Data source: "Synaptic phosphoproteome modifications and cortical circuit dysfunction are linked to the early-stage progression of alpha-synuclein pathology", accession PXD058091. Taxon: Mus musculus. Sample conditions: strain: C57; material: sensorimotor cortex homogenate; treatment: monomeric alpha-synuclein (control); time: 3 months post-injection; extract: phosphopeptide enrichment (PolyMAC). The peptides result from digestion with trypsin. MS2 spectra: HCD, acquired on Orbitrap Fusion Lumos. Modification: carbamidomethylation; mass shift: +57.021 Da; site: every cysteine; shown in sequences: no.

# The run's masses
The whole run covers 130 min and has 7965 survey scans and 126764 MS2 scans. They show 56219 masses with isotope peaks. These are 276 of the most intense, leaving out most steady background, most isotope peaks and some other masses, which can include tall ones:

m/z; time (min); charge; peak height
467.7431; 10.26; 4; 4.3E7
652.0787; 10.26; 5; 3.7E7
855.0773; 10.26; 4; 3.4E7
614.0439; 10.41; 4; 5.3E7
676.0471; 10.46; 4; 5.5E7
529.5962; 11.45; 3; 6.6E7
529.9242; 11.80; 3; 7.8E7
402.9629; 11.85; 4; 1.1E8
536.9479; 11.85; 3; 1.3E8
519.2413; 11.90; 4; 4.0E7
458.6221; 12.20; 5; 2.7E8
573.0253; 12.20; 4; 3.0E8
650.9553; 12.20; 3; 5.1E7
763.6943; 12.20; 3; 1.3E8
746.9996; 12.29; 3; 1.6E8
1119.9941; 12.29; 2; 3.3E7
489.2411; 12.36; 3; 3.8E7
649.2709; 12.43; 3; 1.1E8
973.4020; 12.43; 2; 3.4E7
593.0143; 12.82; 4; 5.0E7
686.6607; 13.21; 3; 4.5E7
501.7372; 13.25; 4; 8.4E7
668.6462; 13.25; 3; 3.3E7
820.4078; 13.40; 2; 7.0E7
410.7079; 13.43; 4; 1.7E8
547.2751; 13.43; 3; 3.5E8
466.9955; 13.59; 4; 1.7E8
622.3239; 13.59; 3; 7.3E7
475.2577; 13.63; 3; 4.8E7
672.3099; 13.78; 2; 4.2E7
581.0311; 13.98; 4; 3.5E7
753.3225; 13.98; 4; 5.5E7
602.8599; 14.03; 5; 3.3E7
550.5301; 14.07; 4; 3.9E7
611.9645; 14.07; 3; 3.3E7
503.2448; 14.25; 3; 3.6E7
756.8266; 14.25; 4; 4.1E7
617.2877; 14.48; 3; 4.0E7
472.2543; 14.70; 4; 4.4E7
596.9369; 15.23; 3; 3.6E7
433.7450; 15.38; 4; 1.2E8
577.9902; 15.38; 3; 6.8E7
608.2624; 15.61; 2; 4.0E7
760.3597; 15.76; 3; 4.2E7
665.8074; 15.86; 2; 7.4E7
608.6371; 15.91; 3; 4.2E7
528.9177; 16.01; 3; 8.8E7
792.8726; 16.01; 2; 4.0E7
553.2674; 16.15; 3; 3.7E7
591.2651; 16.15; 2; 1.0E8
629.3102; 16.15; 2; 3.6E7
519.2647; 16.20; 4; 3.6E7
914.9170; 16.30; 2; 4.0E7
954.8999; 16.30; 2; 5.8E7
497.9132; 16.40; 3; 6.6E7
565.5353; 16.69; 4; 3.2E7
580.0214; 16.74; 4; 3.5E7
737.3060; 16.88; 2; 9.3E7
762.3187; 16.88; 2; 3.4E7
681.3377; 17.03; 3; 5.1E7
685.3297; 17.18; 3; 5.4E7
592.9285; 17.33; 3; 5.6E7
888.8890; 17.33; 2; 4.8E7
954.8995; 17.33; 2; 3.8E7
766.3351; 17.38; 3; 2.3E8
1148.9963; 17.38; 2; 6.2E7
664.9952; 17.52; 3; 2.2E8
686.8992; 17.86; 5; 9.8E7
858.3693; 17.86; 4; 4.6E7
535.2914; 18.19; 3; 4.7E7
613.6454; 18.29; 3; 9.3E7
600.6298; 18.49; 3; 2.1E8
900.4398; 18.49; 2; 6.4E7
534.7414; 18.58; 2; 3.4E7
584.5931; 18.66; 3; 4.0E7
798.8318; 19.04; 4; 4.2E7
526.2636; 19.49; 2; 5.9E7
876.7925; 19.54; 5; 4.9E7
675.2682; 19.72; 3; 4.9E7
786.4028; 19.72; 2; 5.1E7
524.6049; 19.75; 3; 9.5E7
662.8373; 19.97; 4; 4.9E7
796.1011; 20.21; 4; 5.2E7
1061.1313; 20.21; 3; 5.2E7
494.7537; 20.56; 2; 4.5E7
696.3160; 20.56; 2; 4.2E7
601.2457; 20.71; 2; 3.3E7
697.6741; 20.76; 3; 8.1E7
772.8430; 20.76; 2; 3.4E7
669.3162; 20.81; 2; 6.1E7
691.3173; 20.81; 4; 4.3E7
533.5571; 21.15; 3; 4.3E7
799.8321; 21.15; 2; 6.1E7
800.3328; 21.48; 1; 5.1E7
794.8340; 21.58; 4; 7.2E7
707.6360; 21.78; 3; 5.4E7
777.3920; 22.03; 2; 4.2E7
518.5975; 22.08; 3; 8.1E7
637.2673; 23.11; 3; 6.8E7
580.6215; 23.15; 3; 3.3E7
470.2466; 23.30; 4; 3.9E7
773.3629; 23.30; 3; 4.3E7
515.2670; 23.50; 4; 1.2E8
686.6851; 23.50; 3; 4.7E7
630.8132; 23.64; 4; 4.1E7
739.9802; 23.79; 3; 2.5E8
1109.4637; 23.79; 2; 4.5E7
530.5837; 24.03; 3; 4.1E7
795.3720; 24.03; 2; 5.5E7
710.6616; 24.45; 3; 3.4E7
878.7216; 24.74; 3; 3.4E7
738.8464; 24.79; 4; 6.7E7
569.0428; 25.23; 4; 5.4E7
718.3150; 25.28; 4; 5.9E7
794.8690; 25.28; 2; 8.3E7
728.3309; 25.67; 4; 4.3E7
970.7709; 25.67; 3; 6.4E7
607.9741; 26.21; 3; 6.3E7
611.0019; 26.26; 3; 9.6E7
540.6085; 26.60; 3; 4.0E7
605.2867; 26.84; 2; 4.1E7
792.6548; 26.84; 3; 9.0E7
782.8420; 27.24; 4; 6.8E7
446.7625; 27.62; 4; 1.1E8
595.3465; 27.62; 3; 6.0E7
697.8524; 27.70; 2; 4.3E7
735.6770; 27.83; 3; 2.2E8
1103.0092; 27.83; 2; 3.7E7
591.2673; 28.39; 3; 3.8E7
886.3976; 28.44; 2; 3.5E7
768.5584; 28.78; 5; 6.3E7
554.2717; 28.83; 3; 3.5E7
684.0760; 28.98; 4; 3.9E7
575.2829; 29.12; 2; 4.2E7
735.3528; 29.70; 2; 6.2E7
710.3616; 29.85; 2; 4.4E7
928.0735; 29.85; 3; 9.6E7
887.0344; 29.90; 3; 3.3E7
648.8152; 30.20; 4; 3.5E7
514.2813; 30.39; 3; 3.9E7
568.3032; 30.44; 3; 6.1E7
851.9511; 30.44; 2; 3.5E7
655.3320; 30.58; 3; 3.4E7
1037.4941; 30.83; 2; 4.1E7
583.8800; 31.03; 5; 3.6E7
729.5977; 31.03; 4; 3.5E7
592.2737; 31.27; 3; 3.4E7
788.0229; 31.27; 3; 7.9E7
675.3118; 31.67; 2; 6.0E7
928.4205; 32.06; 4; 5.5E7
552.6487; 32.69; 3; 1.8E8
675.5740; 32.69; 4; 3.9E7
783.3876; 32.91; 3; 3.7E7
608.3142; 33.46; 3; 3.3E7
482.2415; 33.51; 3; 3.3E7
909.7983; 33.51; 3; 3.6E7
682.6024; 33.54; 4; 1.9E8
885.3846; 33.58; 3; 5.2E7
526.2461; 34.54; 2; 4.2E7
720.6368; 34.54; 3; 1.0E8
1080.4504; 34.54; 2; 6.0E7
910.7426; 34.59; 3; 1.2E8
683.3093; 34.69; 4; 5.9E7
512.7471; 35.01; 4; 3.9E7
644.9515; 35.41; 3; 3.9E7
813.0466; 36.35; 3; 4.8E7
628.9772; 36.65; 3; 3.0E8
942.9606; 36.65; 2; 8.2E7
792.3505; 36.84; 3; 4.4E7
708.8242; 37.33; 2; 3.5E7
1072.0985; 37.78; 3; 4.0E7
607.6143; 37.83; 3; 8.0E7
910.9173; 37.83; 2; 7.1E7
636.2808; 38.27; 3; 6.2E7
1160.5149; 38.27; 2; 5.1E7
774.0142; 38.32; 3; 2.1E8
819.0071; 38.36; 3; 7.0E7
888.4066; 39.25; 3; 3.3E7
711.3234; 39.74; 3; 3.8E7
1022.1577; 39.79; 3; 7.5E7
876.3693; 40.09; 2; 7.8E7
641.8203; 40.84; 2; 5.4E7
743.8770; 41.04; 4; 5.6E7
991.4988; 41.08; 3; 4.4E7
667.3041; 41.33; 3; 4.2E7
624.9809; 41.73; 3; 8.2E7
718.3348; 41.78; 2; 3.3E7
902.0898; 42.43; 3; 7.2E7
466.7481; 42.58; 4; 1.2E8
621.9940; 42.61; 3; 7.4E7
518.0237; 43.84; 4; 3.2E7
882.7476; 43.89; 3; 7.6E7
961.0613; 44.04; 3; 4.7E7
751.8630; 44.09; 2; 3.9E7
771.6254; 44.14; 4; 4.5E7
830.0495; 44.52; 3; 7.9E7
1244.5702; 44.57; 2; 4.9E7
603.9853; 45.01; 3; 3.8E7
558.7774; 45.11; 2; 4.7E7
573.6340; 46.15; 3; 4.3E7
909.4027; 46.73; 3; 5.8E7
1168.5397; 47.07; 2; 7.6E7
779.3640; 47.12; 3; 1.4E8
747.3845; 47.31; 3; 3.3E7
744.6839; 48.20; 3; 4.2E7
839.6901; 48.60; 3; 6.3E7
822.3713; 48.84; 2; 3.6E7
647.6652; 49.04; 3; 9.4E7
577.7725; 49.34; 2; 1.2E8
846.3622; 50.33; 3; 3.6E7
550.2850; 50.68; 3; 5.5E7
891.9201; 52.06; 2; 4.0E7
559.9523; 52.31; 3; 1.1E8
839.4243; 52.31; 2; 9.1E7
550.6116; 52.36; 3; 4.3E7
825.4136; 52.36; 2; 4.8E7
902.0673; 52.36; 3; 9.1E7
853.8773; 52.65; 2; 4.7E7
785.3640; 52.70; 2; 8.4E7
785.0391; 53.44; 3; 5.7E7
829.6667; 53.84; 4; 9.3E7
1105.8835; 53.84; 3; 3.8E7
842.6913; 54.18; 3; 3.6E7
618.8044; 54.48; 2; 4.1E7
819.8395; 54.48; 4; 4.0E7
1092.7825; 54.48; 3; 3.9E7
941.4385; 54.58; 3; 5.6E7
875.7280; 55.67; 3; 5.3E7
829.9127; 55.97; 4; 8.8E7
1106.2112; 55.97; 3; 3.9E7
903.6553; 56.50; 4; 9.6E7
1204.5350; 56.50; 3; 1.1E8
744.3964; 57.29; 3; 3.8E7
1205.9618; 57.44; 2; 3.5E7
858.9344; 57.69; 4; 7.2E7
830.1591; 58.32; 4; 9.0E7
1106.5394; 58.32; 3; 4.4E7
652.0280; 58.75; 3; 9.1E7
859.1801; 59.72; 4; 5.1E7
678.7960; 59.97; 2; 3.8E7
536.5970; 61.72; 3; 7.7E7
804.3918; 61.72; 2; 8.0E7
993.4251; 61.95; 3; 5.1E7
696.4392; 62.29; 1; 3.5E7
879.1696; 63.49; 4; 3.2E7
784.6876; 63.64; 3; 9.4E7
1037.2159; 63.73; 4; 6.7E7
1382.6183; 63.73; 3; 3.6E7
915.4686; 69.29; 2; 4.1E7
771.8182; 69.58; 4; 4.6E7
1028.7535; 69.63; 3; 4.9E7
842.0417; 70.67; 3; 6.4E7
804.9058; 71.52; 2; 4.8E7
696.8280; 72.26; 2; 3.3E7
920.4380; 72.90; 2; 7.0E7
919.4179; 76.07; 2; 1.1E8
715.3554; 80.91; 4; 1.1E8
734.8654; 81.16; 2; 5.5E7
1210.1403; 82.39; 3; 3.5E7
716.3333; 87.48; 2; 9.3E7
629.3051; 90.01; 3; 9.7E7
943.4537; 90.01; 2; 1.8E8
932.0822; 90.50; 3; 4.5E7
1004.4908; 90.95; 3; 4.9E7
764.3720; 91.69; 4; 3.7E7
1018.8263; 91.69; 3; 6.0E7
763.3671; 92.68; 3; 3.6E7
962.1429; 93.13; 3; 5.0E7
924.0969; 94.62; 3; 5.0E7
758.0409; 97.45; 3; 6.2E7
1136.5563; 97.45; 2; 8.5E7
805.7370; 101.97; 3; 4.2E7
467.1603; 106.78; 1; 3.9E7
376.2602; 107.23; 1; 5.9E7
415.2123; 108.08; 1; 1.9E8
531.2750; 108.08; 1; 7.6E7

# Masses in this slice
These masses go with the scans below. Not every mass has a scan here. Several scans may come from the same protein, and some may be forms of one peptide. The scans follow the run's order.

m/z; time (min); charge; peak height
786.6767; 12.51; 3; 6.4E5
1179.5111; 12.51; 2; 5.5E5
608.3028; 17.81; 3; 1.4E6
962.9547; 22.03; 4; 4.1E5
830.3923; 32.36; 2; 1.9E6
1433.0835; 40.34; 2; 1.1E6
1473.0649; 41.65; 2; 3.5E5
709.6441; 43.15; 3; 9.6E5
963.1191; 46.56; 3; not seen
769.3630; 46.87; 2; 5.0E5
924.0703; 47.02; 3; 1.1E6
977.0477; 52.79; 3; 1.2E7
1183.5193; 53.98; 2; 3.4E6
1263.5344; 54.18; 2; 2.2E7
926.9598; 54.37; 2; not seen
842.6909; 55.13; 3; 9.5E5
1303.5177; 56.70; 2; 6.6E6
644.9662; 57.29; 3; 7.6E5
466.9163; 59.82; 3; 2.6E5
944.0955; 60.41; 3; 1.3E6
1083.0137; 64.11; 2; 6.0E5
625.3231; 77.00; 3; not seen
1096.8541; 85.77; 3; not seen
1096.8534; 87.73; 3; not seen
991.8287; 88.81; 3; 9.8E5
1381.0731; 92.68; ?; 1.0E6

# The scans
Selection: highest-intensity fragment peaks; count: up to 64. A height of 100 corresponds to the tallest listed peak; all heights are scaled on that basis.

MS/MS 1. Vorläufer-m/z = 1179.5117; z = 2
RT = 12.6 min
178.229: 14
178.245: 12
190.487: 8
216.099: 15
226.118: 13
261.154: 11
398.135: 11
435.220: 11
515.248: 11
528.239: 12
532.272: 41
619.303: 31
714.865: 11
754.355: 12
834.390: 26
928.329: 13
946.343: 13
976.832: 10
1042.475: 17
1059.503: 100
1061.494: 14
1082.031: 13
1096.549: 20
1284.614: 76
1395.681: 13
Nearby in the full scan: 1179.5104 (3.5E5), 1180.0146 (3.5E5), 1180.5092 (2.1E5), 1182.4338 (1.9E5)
Suggested sequence: DGGGENTDEAQPQPQSQSPSSNK
Reliability: 90%
Close rivals: -
Peak labels: 216.10 = internal NT, 226.12 = internal QP, 261.15 = y2+, 398.14 = b5-H2O+, 435.22 = y4+, 515.25 = y5-NH3+, 528.24 = internal PQSQS, 532.27 = y5+, 619.30 = y6+, 834.39 = y8+, 928.33 = b10-H2O+, 946.34 = b10+, 1042.48 = y10-NH3+, 1059.50 = y10+, 1284.61 = y12+

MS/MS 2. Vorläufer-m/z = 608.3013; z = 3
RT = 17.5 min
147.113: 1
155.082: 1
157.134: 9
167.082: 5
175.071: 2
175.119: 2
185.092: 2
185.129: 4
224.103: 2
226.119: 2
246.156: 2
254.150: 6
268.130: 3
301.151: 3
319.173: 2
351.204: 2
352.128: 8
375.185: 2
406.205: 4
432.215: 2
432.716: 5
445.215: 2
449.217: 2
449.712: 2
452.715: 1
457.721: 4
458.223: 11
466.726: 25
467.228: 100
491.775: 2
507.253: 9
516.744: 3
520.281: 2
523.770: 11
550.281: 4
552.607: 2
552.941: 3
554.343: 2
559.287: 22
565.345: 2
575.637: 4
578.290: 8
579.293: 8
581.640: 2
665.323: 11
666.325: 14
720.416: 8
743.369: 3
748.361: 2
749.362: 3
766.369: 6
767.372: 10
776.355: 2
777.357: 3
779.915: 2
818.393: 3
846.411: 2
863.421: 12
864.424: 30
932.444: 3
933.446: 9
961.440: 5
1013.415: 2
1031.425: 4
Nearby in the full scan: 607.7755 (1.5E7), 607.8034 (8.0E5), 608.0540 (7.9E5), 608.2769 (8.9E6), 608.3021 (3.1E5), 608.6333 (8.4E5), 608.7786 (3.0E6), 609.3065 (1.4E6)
Suggested sequence: no peptide assigned

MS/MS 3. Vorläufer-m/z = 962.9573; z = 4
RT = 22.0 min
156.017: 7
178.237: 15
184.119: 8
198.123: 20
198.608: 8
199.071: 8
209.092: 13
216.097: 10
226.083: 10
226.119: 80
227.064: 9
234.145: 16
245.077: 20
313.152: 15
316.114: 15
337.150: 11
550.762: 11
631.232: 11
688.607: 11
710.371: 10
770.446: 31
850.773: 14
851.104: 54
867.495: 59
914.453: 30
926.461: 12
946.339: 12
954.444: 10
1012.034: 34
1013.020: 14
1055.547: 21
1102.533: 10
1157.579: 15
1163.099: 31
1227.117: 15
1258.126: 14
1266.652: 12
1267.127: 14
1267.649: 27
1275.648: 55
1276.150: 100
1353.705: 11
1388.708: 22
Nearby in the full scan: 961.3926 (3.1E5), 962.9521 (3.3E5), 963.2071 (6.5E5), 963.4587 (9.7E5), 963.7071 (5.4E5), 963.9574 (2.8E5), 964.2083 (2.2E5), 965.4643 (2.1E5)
Suggested sequence: DGGGENTDEAQPQPQSQSPSSNKRPSNSTPPPTQLSK
Reliability: 90%
Close rivals: -
Peak labels: 234.15 = y2+, 313.15 = internal PQS, 316.11 = internal DEA, 631.23 = b7+, 770.45 = y7+, 850.77 = y24+++, 867.50 = y8+, 946.34 = b10+, 1012.03 = y19++, 1055.55 = y20++, 1163.10 = y22++, 1227.12 = y23++, 1266.65 = y24-H2O++, 1267.13 = y24-NH3++, 1275.65 = y24++, 1276.15 = y24++ isotope, 1353.71 = y13+

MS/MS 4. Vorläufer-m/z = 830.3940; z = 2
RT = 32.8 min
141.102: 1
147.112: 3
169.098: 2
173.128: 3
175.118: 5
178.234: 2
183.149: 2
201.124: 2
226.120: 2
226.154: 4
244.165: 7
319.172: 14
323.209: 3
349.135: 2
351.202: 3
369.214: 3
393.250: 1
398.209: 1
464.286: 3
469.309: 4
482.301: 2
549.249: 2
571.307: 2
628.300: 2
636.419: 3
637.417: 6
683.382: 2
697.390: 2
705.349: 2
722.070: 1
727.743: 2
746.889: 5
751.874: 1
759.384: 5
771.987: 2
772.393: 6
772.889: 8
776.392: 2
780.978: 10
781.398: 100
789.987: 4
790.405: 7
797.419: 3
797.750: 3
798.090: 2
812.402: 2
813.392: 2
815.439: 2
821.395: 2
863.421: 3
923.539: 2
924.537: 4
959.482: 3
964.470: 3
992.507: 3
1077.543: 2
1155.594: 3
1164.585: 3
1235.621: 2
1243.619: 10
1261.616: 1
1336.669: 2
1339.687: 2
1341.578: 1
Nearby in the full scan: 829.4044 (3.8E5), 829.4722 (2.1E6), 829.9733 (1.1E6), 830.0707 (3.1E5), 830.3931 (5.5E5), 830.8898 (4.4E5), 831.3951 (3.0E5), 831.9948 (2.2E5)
Suggested sequence: S[+79.9663]RTASLTSAASIDGSR
Reliability: 99%
Close rivals: -
Peak labels: 173.13 = internal SL-CO, 175.12 = y1+, 201.12 = internal SL, 319.17 = y3+, 705.35 = y7+, 746.89 = y15++, 776.39 = y8+, 781.40 = precursor-H3PO4++, 863.42 = y9+, 964.47 = y10+, 1077.54 = y11+, 1164.59 = y12+, 1235.62 = y13+, 1243.62 = b13-H3PO4+, 1336.67 = y14+

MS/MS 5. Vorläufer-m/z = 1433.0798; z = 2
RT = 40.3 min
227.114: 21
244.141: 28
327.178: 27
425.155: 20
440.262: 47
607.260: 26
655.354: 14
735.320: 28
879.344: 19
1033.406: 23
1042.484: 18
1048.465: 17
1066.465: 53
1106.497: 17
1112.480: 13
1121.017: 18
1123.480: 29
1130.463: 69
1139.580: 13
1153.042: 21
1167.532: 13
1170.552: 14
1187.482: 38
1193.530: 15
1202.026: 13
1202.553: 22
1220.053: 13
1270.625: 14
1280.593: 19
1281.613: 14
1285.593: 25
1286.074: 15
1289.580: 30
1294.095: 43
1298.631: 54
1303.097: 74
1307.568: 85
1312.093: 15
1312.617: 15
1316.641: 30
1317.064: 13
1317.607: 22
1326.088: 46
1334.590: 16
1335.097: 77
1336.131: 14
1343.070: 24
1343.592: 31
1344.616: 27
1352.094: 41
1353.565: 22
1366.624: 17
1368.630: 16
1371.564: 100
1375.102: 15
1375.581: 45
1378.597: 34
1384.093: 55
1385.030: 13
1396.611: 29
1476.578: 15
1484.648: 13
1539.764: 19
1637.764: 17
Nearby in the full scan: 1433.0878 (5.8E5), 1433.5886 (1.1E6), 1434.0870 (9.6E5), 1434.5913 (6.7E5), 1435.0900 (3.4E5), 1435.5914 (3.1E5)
Suggested sequence: S[+79.9663]RTLS[+79.9663]QSSESGTLPSGPPGHTM[+15.9949]EVSC
Reliability: 20%
Close rivals: S[+79.9663]RTLSQSS[+79.9663]ESGTLPSGPPGHTM[+15.9949]EVSC (15%); S[+79.9663]RTLSQSSESGT[+79.9663]LPSGPPGHTM[+15.9949]EVSC (15%); S[+79.9663]RTLSQSSES[+79.9663]GTLPSGPPGHTM[+15.9949]EVSC (10%)
Positional isomers that this scan does not fully resolve.
Peak labels, taking the likeliest candidate: 327.18 = b3-H3PO4+, 425.16 = b3+, 440.26 = b4-H3PO4+, 607.26 = b5-H3PO4+, 735.32 = b6-H3PO4+, 879.34 = y7+, 1033.41 = y9+, 1066.47 = y10-CH4SO+, 1123.48 = y11-CH4SO+, 1130.46 = y10+, 1187.48 = y11+, 1202.03 = b23-H3PO4++, 1307.57 = y13-CH4SO+, 1353.57 = y13-H2O+, 1371.56 = y13+, 1384.09 = precursor-H3PO4++, 1396.61 = b13-H3PO4+, 1476.58 = b13-H2O+, 1484.65 = y14+

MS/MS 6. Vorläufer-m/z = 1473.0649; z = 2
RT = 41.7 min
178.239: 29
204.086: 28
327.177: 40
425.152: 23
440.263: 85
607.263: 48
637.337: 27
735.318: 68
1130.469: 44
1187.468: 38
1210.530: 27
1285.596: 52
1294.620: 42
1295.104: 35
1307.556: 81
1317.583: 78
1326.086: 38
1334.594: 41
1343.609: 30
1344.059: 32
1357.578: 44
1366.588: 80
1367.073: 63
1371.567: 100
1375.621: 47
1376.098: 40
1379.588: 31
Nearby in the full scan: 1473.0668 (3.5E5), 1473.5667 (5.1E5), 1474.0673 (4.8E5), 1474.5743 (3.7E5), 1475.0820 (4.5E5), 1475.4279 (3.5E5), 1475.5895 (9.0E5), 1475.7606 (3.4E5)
Suggested sequence: S[+79.9663]RTLS[+79.9663]QSSESGT[+79.9663]LPSGPPGHTM[+15.9949]EVSC
Reliability: 20%
Close rivals: S[+79.9663]RTLS[+79.9663]QS[+79.9663]SESGTLPSGPPGHTM[+15.9949]EVSC (15%); S[+79.9663]RTLS[+79.9663]QSS[+79.9663]ESGTLPSGPPGHTM[+15.9949]EVSC (15%); S[+79.9663]RTLS[+79.9663]QSSES[+79.9663]GTLPSGPPGHTM[+15.9949]EVSC (10%)
Positional isomers that this scan does not fully resolve.
Peak labels, taking the likeliest candidate: 327.18 = b3-H3PO4+, 425.15 = b3+, 440.26 = b4-H3PO4+, 607.26 = b5-H3PO4+, 735.32 = b6-H3PO4+, 1130.47 = y10+, 1187.47 = y11+, 1371.57 = y13+

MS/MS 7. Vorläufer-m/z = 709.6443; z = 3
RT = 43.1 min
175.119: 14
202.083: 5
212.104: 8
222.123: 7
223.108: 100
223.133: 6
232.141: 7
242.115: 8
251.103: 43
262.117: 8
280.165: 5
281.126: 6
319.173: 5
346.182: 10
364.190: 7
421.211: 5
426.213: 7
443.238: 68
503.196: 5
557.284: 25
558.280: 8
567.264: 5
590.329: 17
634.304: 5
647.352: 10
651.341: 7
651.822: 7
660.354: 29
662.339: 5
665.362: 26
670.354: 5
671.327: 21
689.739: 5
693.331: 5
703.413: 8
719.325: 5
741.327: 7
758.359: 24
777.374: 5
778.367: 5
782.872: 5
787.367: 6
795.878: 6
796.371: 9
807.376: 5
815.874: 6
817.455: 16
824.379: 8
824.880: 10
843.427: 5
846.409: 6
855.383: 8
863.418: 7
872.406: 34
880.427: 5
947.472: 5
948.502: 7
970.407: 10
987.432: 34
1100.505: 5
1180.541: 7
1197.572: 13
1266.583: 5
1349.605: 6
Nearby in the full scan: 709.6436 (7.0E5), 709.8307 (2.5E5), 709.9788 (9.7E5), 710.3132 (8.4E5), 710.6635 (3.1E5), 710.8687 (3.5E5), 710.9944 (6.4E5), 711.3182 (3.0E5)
Suggested sequence: SYLGPGSTS[+79.9663]PLDNSNNPNGR
Reliability: 75%
Close rivals: SYLGPGS[+79.9663]TSPLDNSNNPNGR (20%)
Positional isomers that this scan does not fully resolve.
Peak labels, taking the likeliest candidate: 175.12 = y1+, 202.08 = internal NS, 212.10 = internal NP, 222.12 = y4++, 223.11 = a2+, 232.14 = y2+, 242.12 = internal PGS, 251.10 = b2+, 346.18 = y3+, 364.19 = b3+, 421.21 = b4+, 426.21 = y4-NH3+, 443.24 = y4+, 557.28 = y5+, 671.33 = y6+, 741.33 = y7-NH3+, 758.36 = y7+, 855.38 = y8-NH3+, 872.41 = y8+, 970.41 = y9-NH3+, 987.43 = y9+, 1100.51 = y10+, 1180.54 = y11-NH3+, 1197.57 = y11+, 1266.58 = y12-H3PO4+

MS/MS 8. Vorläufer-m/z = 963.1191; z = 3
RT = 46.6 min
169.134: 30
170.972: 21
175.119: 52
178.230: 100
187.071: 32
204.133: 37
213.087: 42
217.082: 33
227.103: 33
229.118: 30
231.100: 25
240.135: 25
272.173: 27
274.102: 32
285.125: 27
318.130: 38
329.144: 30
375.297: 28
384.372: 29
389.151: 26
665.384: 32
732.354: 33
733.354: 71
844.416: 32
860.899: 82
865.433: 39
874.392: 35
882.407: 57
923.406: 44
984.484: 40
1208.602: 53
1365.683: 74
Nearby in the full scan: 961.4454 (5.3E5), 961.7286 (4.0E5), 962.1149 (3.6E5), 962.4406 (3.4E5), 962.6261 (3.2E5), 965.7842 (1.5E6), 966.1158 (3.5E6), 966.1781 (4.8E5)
Suggested sequence: not identified

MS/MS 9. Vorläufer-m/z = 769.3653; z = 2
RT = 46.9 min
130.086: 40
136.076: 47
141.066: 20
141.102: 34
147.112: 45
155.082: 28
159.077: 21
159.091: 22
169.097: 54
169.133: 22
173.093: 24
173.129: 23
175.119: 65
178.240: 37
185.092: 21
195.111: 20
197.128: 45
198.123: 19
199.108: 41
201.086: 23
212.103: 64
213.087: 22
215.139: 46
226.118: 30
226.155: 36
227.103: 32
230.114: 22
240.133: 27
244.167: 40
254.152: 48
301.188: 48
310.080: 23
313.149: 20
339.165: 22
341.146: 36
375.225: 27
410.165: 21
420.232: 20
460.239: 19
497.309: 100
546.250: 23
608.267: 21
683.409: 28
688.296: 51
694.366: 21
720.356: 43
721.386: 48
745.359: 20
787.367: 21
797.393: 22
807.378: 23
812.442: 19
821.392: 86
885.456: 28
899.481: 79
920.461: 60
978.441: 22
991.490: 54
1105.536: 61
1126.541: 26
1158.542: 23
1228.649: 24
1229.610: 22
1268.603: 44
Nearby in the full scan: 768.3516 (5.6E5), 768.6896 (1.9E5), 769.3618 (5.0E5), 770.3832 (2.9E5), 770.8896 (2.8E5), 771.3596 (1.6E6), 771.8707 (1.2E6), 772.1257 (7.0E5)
Suggested sequence: S[+79.9663]AAESISESVPVGPK
Reliability: 90%
Close rivals: SAAES[+79.9663]ISESVPVGPK (10%)
Positional isomers that this scan does not fully resolve.
Peak labels, taking the likeliest candidate: 130.09 = y1-NH3+, 141.07 = b2-H3PO4+, 147.11 = y1+, 212.10 = b3-H3PO4+, 226.16 = y2-H2O+, 244.17 = y2+, 254.15 = internal PVG, 301.19 = y3+, 310.08 = b3+, 341.15 = b4-H3PO4+, 497.31 = y5+, 683.41 = y7+, 812.44 = y8+, 899.48 = y9+, 1228.65 = y12+

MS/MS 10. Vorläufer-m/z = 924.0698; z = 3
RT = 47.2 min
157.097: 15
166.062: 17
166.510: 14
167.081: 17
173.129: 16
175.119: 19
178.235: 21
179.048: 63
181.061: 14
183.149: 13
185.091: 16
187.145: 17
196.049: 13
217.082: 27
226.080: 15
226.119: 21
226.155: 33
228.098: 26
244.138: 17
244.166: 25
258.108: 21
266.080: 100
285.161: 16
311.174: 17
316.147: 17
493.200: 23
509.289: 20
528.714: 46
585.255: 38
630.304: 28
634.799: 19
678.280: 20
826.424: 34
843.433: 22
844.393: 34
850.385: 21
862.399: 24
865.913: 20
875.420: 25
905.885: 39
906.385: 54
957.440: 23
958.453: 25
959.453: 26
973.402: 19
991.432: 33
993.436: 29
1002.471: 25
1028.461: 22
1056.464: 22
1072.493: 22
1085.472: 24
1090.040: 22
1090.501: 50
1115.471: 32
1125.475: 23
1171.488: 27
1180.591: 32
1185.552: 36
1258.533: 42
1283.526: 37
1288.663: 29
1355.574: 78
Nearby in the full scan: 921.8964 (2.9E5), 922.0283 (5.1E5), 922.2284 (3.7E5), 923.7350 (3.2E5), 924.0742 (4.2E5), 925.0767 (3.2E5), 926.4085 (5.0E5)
Suggested sequence: SRTLS[+79.9663]QSSESGTLPSGPPGHTMEVSC as its M+1 isotope
Reliability: 25%
Close rivals: SRTLSQS[+79.9663]SESGTLPSGPPGHTMEVSC as its M+1 isotope (20%); SRTLSQSS[+79.9663]ESGTLPSGPPGHTMEVSC as its M+1 isotope (15%); S[+79.9663]RTLSQSSESGTLPSGPPGHTMEVSC as its M+1 isotope (15%)
Positional isomers that this scan does not fully resolve.
Peak labels, taking the likeliest candidate: 179.05 = y1+, 244.14 = b2+, 266.08 = y2+, 528.71 = b9++, 678.28 = y13++, 958.45 = b9-H3PO4+, 959.45 = b9-H3PO4+ isotope, 1125.48 = b10-H2O+, 1171.49 = y11+, 1258.53 = y12+, 1283.53 = b12-H2O+, 1355.57 = y13+

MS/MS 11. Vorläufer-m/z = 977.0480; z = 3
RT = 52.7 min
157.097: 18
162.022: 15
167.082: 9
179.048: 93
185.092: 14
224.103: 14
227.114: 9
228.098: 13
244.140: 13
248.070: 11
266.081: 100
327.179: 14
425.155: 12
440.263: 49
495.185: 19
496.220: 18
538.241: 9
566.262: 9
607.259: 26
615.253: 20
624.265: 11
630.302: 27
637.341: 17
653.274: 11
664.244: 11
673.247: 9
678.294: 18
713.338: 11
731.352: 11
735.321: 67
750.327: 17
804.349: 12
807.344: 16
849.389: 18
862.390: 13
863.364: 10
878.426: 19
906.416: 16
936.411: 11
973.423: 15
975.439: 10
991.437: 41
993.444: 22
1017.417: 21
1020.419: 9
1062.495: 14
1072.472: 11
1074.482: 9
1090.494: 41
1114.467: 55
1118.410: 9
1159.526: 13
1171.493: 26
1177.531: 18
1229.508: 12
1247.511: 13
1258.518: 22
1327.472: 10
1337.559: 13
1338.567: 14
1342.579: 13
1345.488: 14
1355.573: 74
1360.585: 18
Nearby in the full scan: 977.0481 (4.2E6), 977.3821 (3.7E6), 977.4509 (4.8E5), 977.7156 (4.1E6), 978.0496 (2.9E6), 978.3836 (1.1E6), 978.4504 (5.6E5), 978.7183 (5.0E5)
Suggested sequence: SRT[+79.9663]LS[+79.9663]QS[+79.9663]SESGTLPSGPPGHTMEVSC
Reliability: 25%
Close rivals: SRT[+79.9663]LS[+79.9663]QSS[+79.9663]ESGTLPSGPPGHTMEVSC (20%); S[+79.9663]RTLS[+79.9663]QS[+79.9663]SESGTLPSGPPGHTMEVSC (10%); SRT[+79.9663]LS[+79.9663]QSSESGT[+79.9663]LPSGPPGHTMEVSC (10%)
Positional isomers that this scan does not fully resolve.
Peak labels, taking the likeliest candidate: 157.10 = internal PS-CO, 167.08 = internal PS-H2O, 179.05 = y1+, 185.09 = internal PS, 227.11 = b2-NH3+, 244.14 = b2+, 248.07 = y2-H2O+, 266.08 = y2+, 327.18 = b3-H3PO4+, 425.16 = b3+, 440.26 = b4-H3PO4+, 495.19 = b8-H3PO4++, 538.24 = b4+, 607.26 = b5-H3PO4+, 653.27 = internal PGHTME, 678.29 = y13++, 735.32 = b6-H3PO4+, 1017.42 = y9+, 1114.47 = y10+, 1171.49 = y11+, 1258.52 = y12+, 1337.56 = y13-H2O+, 1338.57 = y13-H2O+ isotope, 1355.57 = y13+

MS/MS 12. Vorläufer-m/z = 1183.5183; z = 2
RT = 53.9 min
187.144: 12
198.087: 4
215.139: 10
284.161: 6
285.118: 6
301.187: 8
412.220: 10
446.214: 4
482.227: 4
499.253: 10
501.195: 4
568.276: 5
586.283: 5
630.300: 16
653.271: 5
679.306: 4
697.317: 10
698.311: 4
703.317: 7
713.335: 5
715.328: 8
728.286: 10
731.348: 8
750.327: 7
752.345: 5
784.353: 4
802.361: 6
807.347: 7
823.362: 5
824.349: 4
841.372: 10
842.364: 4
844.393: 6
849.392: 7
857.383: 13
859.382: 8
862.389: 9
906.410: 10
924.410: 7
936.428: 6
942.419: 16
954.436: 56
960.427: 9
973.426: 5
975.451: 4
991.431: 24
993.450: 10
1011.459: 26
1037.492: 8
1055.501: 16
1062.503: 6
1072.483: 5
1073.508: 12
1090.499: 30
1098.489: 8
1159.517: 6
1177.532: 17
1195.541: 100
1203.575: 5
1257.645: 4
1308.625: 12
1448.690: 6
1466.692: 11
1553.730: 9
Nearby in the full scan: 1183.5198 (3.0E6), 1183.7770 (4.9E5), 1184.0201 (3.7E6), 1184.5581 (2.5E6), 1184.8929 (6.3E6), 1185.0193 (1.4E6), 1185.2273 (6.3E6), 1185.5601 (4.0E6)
Suggested sequence: TLS[+79.9663]QSSESGTLPSGPPGHTMEVS
Reliability: 45%
Close rivals: TLSQS[+79.9663]SESGTLPSGPPGHTMEVS (25%); TLSQSS[+79.9663]ESGTLPSGPPGHTMEVS (20%)
Positional isomers that this scan does not fully resolve.
Peak labels, taking the likeliest candidate: 187.14 = a2+, 215.14 = b2+, 284.16 = b3-H3PO4+, 412.22 = b4-H3PO4+, 499.25 = b5-H3PO4+, 586.28 = b6-H3PO4+, 653.27 = internal PGHTME, 715.33 = b7-H3PO4+, 802.36 = b8-H3PO4+, 857.38 = y8+, 859.38 = b9-H3PO4+, 936.43 = y9-H2O+, 942.42 = b19-H2O++, 954.44 = y9+, 960.43 = b10-H3PO4+, 993.45 = y10-H2O+, 1011.46 = y10+, 1073.51 = b11-H3PO4+, 1098.49 = y11+, 1177.53 = y12-H2O+, 1195.54 = y12+, 1308.63 = y13+, 1448.69 = y15-H2O+, 1466.69 = y15+, 1553.73 = y16+

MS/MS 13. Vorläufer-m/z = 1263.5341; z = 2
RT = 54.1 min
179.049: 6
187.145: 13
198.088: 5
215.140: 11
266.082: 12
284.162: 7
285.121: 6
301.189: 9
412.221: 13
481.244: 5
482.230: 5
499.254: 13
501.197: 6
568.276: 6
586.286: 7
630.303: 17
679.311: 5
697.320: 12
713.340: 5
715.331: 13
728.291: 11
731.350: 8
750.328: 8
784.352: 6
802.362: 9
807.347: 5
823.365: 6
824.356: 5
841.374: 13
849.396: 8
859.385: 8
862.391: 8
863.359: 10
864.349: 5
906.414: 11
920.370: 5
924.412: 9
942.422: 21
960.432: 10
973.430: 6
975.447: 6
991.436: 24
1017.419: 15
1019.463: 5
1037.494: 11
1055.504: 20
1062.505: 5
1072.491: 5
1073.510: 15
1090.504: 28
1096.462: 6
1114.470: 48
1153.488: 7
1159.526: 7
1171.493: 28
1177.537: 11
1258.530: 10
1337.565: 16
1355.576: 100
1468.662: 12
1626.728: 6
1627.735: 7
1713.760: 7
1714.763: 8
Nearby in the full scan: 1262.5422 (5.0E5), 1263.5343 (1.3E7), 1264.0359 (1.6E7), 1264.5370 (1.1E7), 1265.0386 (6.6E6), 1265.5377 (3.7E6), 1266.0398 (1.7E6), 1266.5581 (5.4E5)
Suggested sequence: TLS[+79.9663]QSSESGTLPSGPPGHTMEVSC
Reliability: 60%
Close rivals: TLSQS[+79.9663]SESGTLPSGPPGHTMEVSC (20%); TLSQSS[+79.9663]ESGTLPSGPPGHTMEVSC (10%)
Positional isomers that this scan does not fully resolve.
Peak labels, taking the likeliest candidate: 179.05 = y1+, 187.15 = a2+, 215.14 = b2+, 266.08 = y2+, 284.16 = b3-H3PO4+, 412.22 = b4-H3PO4+, 499.25 = b5-H3PO4+, 586.29 = b6-H3PO4+, 715.33 = b7-H3PO4+, 802.36 = b8-H3PO4+, 859.39 = b9-H3PO4+, 920.37 = y8+, 942.42 = b19-H2O++, 960.43 = b10-H3PO4+, 1017.42 = y9+, 1073.51 = b11-H3PO4+, 1096.46 = y10-H2O+, 1114.47 = y10+, 1153.49 = b11-H2O+, 1171.49 = b11+, 1258.53 = y12+, 1337.57 = b13-H2O+, 1355.58 = b13+, 1468.66 = y14+, 1626.73 = y16+, 1627.74 = y16+ isotope, 1713.76 = y17+, 1714.76 = y17+ isotope

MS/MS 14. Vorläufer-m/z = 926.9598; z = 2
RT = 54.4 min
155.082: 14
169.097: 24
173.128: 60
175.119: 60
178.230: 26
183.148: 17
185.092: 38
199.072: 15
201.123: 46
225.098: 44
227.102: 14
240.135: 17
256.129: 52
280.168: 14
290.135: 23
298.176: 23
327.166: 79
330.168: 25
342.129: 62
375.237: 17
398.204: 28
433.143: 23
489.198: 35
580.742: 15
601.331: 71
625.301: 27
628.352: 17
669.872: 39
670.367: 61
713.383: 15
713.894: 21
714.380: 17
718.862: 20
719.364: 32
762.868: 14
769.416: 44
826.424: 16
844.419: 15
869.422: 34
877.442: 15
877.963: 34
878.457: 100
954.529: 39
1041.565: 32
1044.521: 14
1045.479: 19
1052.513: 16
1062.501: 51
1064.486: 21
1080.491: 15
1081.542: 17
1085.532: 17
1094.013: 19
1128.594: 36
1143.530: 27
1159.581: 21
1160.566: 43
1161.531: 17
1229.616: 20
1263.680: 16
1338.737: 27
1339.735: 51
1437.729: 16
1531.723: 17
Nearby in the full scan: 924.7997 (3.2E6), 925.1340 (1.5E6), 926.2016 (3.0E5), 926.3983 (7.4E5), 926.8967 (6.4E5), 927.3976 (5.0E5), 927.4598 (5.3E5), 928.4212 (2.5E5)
Suggested sequence: SLESPLSSGKVS[+79.9663]PESIR
Reliability: 99%
Close rivals: -
Peak labels: 173.13 = a2+, 175.12 = y1+, 201.12 = b2+, 280.17 = internal SPL-H2O, 298.18 = internal SPL, 330.17 = b3+, 375.24 = y3+, 601.33 = y5+, 669.87 = y13-H3PO4++, 670.37 = y13-H3PO4++ isotope, 713.38 = y14-H3PO4++, 714.38 = b7+, 718.86 = y13++, 719.36 = y13++ isotope, 769.42 = y7-H3PO4+, 877.96 = precursor-H3PO4++, 954.53 = y9-H3PO4+, 1041.57 = y10-H3PO4+, 1052.51 = y9+, 1128.59 = y11-H3PO4+, 1338.74 = y13-H3PO4+

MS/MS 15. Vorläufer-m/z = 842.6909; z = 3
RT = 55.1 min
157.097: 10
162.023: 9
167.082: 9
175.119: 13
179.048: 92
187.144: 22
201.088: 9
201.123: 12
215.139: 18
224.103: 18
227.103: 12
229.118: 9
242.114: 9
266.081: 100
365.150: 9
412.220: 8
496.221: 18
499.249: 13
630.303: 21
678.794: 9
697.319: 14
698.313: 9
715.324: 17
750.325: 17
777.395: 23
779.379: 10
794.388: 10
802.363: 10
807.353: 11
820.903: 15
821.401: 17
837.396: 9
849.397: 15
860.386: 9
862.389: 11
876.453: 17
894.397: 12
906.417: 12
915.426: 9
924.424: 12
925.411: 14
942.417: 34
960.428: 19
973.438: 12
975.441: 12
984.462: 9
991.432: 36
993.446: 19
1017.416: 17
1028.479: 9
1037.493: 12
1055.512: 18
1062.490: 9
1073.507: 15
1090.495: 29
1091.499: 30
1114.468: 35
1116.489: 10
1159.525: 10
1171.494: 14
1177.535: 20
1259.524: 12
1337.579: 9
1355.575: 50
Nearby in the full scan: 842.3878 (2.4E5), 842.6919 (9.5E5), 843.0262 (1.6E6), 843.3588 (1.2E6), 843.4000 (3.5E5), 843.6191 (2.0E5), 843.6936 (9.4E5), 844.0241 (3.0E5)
Suggested sequence: TLS[+79.9663]QSSESGTLPSGPPGHTMEVSC
Reliability: 45%
Close rivals: TLSQS[+79.9663]SESGTLPSGPPGHTMEVSC (30%); TLSQSS[+79.9663]ESGTLPSGPPGHTMEVSC (10%); TLSQSSES[+79.9663]GTLPSGPPGHTMEVSC (5%)
Positional isomers that this scan does not fully resolve.
Peak labels, taking the likeliest candidate: 179.05 = y1+, 187.14 = a2+, 201.12 = internal EV-CO, 215.14 = b2+, 224.10 = internal PSG-H2O, 229.12 = internal EV, 242.11 = internal PSG, 266.08 = y2+, 365.15 = y3+, 412.22 = b4-H3PO4+, 499.25 = b5-H3PO4+, 715.32 = b7-H3PO4+, 802.36 = b8-H3PO4+, 942.42 = b19-H2O++, 960.43 = b10-H3PO4+, 1017.42 = y9+, 1073.51 = b11-H3PO4+, 1114.47 = y10+, 1171.49 = b11+, 1355.58 = b13+

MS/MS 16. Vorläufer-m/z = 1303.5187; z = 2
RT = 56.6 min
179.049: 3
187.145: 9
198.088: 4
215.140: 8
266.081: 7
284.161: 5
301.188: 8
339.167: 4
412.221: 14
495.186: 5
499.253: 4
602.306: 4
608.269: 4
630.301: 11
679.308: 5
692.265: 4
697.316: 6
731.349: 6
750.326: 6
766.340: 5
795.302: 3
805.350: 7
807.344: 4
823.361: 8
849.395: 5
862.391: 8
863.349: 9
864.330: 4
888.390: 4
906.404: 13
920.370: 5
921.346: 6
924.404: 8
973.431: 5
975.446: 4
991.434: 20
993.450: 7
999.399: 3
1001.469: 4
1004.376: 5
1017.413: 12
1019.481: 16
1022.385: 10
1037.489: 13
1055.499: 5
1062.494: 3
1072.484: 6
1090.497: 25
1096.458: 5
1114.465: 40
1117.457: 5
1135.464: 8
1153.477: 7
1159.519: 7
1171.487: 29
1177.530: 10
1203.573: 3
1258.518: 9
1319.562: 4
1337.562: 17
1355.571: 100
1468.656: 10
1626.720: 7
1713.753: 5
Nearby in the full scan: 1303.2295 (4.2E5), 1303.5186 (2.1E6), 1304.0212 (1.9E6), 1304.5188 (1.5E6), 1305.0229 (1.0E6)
Suggested sequence: TLS[+79.9663]QSS[+79.9663]ESGTLPSGPPGHTMEVSC
Reliability: 70%
Close rivals: TLSQS[+79.9663]S[+79.9663]ESGTLPSGPPGHTMEVSC (10%); TLS[+79.9663]QSSES[+79.9663]GTLPSGPPGHTMEVSC (5%)
Positional isomers that this scan does not fully resolve.
Peak labels, taking the likeliest candidate: 179.05 = y1+, 187.15 = a2+, 215.14 = b2+, 266.08 = y2+, 284.16 = b3-H3PO4+, 339.17 = internal PSGP, 412.22 = b4-H3PO4+, 499.25 = b5-H3PO4+, 795.30 = b7-H3PO4+, 863.35 = y7+, 920.37 = y8+, 999.40 = y9-H2O+, 1017.41 = y9+, 1096.46 = y10-H2O+, 1114.47 = y10+, 1153.48 = b11-H3PO4+, 1171.49 = y11+, 1258.52 = y12+, 1337.56 = b13-H3PO4+, 1355.57 = y13+, 1468.66 = y14+, 1626.72 = y16+, 1713.75 = y17+

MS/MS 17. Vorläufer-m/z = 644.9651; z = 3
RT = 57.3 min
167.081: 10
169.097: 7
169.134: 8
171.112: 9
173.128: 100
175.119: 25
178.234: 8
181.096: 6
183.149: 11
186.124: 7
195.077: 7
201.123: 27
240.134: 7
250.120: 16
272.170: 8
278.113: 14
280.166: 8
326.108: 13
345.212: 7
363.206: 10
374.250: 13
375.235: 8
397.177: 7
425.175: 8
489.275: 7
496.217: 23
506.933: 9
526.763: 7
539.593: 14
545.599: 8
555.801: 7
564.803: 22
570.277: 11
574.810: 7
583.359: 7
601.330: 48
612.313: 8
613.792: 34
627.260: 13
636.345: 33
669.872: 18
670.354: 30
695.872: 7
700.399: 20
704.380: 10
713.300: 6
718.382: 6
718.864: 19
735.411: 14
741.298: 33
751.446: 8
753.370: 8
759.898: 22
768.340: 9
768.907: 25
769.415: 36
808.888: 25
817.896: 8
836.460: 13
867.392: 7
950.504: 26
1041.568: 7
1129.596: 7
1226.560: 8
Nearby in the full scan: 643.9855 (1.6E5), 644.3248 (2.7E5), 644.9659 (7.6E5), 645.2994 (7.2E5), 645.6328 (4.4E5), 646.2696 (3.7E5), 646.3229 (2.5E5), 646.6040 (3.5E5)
Relative to scan 14, the neutral mass is about 79.97 Da heavier. Shared peaks include scan 14's b2+, y1+, y3+, y5+ and y13++.
Suggested sequence: SLES[+79.9663]PLSSGKVS[+79.9663]PESIR
Reliability: 99%
Close rivals: -
Peak labels: 173.13 = a2+, 175.12 = y1+, 186.12 = internal GK, 201.12 = b2+, 375.24 = y3+, 526.76 = y9++, 564.80 = y11-H3PO4++, 570.28 = y10++, 601.33 = y5+, 613.79 = y11++, 669.87 = y13-H3PO4++, 670.35 = y6-H3PO4+, 718.86 = y13++, 753.37 = y14-H3PO4++, 769.42 = y7-H3PO4+, 817.90 = y15-H3PO4++, 867.39 = y7+, 1041.57 = y10-H3PO4+

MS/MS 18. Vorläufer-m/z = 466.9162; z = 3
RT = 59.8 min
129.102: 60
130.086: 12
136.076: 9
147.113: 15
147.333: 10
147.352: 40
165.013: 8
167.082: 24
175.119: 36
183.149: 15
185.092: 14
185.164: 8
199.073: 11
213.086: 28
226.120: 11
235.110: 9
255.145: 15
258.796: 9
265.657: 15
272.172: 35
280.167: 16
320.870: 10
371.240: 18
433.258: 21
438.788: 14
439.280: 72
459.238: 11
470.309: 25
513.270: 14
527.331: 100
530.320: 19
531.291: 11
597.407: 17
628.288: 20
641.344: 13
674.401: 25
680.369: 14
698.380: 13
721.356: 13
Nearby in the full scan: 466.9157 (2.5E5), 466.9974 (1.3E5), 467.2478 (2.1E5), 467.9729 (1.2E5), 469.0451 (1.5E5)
Suggested sequence: VLHT[+79.9663]PPFGVVPR
Reliability: 99%
Close rivals: -
Peak labels: 175.12 = y1+, 185.16 = a2+, 255.15 = y2-NH3+, 265.66 = b5-H3PO4++, 272.17 = y2+, 371.24 = y3+, 433.26 = b4-H3PO4+, 470.31 = y4+, 527.33 = y5+, 628.29 = b5+, 674.40 = y6+

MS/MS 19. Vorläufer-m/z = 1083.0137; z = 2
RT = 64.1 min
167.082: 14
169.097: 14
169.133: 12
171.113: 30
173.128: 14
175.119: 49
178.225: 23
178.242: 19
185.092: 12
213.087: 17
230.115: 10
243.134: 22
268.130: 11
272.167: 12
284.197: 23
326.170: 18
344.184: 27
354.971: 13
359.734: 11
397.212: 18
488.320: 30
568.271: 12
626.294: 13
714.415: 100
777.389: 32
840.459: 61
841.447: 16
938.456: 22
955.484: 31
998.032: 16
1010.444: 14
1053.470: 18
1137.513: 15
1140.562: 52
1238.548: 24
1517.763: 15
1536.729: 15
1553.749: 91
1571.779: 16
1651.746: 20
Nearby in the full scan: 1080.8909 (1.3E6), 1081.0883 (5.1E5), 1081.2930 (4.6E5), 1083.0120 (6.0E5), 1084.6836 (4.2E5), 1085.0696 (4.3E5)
Suggested sequence: AVLETPSTQGQDGS[+79.9663]PESLIR
Reliability: 90%
Close rivals: -
Peak labels: 167.08 = internal PS-H2O, 171.11 = b2+, 175.12 = y1+, 185.09 = internal PS, 230.12 = internal TQ, 243.13 = internal LE, 284.20 = b3+, 326.17 = internal LET-H2O, 344.18 = internal LET, 488.32 = y4+, 714.42 = y6+, 777.39 = y15-H3PO4++, 840.46 = y8-H3PO4+, 955.48 = y9-H3PO4+, 1053.47 = y9+, 1140.56 = y11-H3PO4+, 1238.55 = y11+, 1553.75 = y15-H3PO4+, 1651.75 = y15+

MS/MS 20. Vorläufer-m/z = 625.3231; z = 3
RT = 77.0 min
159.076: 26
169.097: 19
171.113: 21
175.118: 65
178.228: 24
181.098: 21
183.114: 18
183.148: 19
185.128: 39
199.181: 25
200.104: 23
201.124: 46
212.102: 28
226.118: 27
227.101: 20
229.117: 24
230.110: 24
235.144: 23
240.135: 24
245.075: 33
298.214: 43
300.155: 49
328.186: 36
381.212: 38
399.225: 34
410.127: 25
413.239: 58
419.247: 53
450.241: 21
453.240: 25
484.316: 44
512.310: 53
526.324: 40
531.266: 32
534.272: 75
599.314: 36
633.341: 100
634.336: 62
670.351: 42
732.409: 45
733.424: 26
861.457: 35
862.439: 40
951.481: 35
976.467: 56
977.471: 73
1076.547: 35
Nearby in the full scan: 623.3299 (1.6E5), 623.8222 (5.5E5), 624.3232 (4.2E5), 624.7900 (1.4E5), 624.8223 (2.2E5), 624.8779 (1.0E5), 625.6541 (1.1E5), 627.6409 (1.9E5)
Suggested sequence: LQQTQAQVDEVVDIMR as its M+1 isotope
Reliability: 90%
Close rivals: -
Peak labels: 175.12 = y1+, 328.19 = internal EVV, 419.25 = y3+, 453.24 = b4-H2O+, 534.27 = y4+, 599.31 = b5+, 633.34 = y5+, 670.35 = b6+, 732.41 = y6+, 861.46 = y7+, 976.47 = y8+, 977.47 = y8+ isotope

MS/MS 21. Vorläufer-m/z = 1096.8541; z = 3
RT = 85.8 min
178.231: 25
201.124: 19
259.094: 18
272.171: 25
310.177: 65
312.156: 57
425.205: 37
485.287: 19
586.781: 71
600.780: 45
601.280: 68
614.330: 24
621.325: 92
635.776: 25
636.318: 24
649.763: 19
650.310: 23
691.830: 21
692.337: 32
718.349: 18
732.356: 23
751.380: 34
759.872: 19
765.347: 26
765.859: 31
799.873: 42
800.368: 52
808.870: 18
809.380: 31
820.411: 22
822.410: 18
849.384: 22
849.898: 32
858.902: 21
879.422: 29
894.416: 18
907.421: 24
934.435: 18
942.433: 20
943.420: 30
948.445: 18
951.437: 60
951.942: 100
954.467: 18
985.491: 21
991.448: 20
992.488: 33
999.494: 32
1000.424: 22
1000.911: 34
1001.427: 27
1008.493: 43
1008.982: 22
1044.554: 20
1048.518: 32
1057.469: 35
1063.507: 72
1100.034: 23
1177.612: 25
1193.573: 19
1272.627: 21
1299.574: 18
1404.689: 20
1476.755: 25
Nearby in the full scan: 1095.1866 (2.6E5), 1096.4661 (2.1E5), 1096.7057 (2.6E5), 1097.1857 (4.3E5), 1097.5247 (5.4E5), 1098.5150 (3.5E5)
Suggested sequence: VTQREHS[+79.9663]NEHVTESVADLLALEEPVDYK
Reliability: 99%
Close rivals: -
Peak labels: 201.12 = b2+, 310.18 = y2+, 312.16 = b3-NH3+, 425.21 = y3+, 485.29 = b4+, 600.78 = b10-H3PO4++, 614.33 = b5+, 621.33 = y5+, 649.76 = b10++, 650.31 = b11-H3PO4++, 732.36 = y6-H2O+, 751.38 = b6+, 765.35 = b13-H3PO4++, 808.87 = b14-H3PO4++, 820.41 = b7-H3PO4+, 879.42 = y7+, 934.44 = b8-H3PO4+, 951.44 = b17-H3PO4++, 951.94 = b17-H3PO4++ isotope, 992.49 = y8+, 1000.42 = b17++, 1063.51 = b9-H3PO4+, 1100.03 = b20-H3PO4++

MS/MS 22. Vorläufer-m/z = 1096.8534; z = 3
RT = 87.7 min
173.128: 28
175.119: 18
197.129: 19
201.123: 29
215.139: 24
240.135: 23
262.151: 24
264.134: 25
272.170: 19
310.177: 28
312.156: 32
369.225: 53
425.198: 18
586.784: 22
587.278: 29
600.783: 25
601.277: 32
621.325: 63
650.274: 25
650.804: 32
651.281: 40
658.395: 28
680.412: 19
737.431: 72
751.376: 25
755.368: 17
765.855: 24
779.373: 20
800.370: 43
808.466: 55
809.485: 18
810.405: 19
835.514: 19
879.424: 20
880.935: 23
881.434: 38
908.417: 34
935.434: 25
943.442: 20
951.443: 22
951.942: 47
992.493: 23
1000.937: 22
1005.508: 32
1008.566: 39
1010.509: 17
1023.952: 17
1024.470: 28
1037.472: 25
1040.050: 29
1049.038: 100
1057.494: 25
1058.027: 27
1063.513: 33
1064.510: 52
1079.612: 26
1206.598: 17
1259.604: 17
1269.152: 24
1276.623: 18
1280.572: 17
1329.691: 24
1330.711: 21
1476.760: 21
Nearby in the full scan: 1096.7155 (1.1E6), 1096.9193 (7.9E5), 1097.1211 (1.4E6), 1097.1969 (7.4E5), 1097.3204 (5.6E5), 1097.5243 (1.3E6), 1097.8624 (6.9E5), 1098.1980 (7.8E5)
Suggested sequence: VTQREHS[+79.9663]NEHVTESVADLLALEEPVDYK
Reliability: 45%
Close rivals: VTQREHSNEHVTES[+79.9663]VADLLALEEPVDYK (25%); VTQREHSNEHVT[+79.9663]ESVADLLALEEPVDYK (15%)
Positional isomers that this scan does not fully resolve.
Peak labels, taking the likeliest candidate: 173.13 = a2+, 201.12 = b2+, 310.18 = y2+, 312.16 = b3-NH3+, 425.20 = y3+, 600.78 = b10-H3PO4++, 621.33 = y5+, 751.38 = b6+, 879.42 = y7+, 951.44 = b17-H3PO4++, 951.94 = b17-H3PO4++ isotope, 992.49 = y8+, 1063.51 = y9+, 1064.51 = b19-H3PO4++

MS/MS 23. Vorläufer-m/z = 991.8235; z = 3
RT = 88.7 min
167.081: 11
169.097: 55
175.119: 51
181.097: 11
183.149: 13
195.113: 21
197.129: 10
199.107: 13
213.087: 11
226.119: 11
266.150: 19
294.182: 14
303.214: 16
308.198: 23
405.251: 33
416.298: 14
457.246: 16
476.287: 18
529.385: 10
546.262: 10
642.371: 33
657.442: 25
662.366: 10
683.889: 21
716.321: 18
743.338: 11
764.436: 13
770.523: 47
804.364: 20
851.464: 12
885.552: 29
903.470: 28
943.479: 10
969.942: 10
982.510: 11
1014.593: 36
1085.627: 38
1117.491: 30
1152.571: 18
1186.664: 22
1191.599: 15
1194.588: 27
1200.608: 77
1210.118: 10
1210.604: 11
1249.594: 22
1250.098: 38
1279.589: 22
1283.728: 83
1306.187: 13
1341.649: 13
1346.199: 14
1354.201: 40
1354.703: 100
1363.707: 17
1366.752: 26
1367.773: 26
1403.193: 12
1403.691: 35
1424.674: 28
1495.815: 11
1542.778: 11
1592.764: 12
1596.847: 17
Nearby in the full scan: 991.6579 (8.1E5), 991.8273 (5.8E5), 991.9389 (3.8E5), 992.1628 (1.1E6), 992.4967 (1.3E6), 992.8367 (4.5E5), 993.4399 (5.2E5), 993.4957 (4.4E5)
Suggested sequence: APPPLPPVYSMETET[+79.9663]PTAEDIQLLKR
Reliability: 90%
Close rivals: -
Peak labels: 169.10 = b2+, 175.12 = y1+, 181.10 = internal PT-H2O, 195.11 = internal PP, 197.13 = internal PV, 199.11 = internal PT, 266.15 = b3+, 294.18 = internal PPV, 303.21 = y2+, 308.20 = internal PPL, 405.25 = internal PPPL, 416.30 = y3+, 457.25 = internal PPVY, 476.29 = b5+, 529.39 = y4+, 642.37 = y11++, 657.44 = y5+, 683.89 = y12-H3PO4++, 770.52 = y6+, 885.55 = y7+, 1014.59 = y8+, 1085.63 = y9+, 1200.61 = y21-H3PO4++, 1249.59 = y21++, 1250.10 = y21++ isotope, 1283.73 = y11+, 1354.20 = y24-H3PO4++, 1354.70 = y24-H3PO4++ isotope, 1403.19 = y24++, 1403.69 = y24++ isotope, 1495.82 = y13-H3PO4+, 1592.76 = b15-H3PO4+, 1596.85 = y14-H3PO4+

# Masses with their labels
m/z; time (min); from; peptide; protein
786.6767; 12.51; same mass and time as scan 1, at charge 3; DGGGENTDEAQPQPQSQSPSSNK; Ppp2r5d
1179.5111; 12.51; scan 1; DGGGENTDEAQPQPQSQSPSSNK; Ppp2r5d
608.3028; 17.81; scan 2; unassigned; -
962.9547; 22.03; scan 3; DGGGENTDEAQPQPQSQSPSSNKRPSNSTPPPTQLSK; Ppp2r5d
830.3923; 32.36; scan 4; S[+79.9663]RTASLTSAASIDGSR; Ndrg2
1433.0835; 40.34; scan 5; S[+79.9663]RTLS[+79.9663]QSSESGTLPSGPPGHTM[+15.9949]EVSC (only a guess); Ndrg2, if the peptide is right
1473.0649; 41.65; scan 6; S[+79.9663]RTLS[+79.9663]QSSESGT[+79.9663]LPSGPPGHTM[+15.9949]EVSC (only a guess); Ndrg2, if the peptide is right
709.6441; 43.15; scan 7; SYLGPGSTS[+79.9663]PLDNSNNPNGR (site uncertain); Slc6a17
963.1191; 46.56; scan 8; unassigned; -
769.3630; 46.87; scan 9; S[+79.9663]AAESISESVPVGPK (site uncertain); Usp5
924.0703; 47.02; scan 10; SRTLS[+79.9663]QSSESGTLPSGPPGHTMEVSC as its M+1 isotope (only a guess); Ndrg2, if the peptide is right
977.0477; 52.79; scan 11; SRT[+79.9663]LS[+79.9663]QS[+79.9663]SESGTLPSGPPGHTMEVSC (only a guess); Ndrg2, if the peptide is right
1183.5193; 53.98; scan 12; TLS[+79.9663]QSSESGTLPSGPPGHTMEVS (site uncertain); Ndrg2
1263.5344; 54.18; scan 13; TLS[+79.9663]QSSESGTLPSGPPGHTMEVSC (site uncertain); Ndrg2
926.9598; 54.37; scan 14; SLESPLSSGKVS[+79.9663]PESIR; Igsf9b
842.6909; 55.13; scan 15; TLS[+79.9663]QSSESGTLPSGPPGHTMEVSC (site uncertain); Ndrg2
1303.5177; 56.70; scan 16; TLS[+79.9663]QSS[+79.9663]ESGTLPSGPPGHTMEVSC (site uncertain); Ndrg2
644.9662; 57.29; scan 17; SLES[+79.9663]PLSSGKVS[+79.9663]PESIR; Igsf9b
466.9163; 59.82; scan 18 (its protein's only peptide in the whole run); VLHT[+79.9663]PPFGVVPR; Bcl11a (or a close relative) (rests on one peptide)
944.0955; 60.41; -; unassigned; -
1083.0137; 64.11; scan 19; AVLETPSTQGQDGS[+79.9663]PESLIR; Cul9
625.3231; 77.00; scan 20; LQQTQAQVDEVVDIMR as its M+1 isotope; Vamp2
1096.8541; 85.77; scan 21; VTQREHS[+79.9663]NEHVTESVADLLALEEPVDYK; Slc6a17
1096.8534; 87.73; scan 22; VTQREHS[+79.9663]NEHVTESVADLLALEEPVDYK (site uncertain); Slc6a17
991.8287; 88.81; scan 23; APPPLPPVYSMETET[+79.9663]PTAEDIQLLKR; Ppp2r5d
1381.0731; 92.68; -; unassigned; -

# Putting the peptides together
- Scans 1, 3 and 23: 3 peptides of Serine/threonine-protein phosphatase 2A 56 kDa regulatory subunit (Ppp2r5d, Q7TNL5). These scans cover residues 28-64 and 517-542 of its 595 residues.
- Scans 4, 12, 13, 15 and 16: 3 peptides of Protein NDRG2 (Ndrg2, Q9QYG0). These scans cover residues 328-343 and 348-371 of its 371 residues. Scans 5, 6, 10 and 11 may belong here too.
- Scans 7, 21 and 22: 2 peptides of Sodium-dependent neutral amino acid transporter SLC6A17 (Slc6a17, Q8BJI1). These scans cover residues 7-34 and 693-712 of its 727 residues.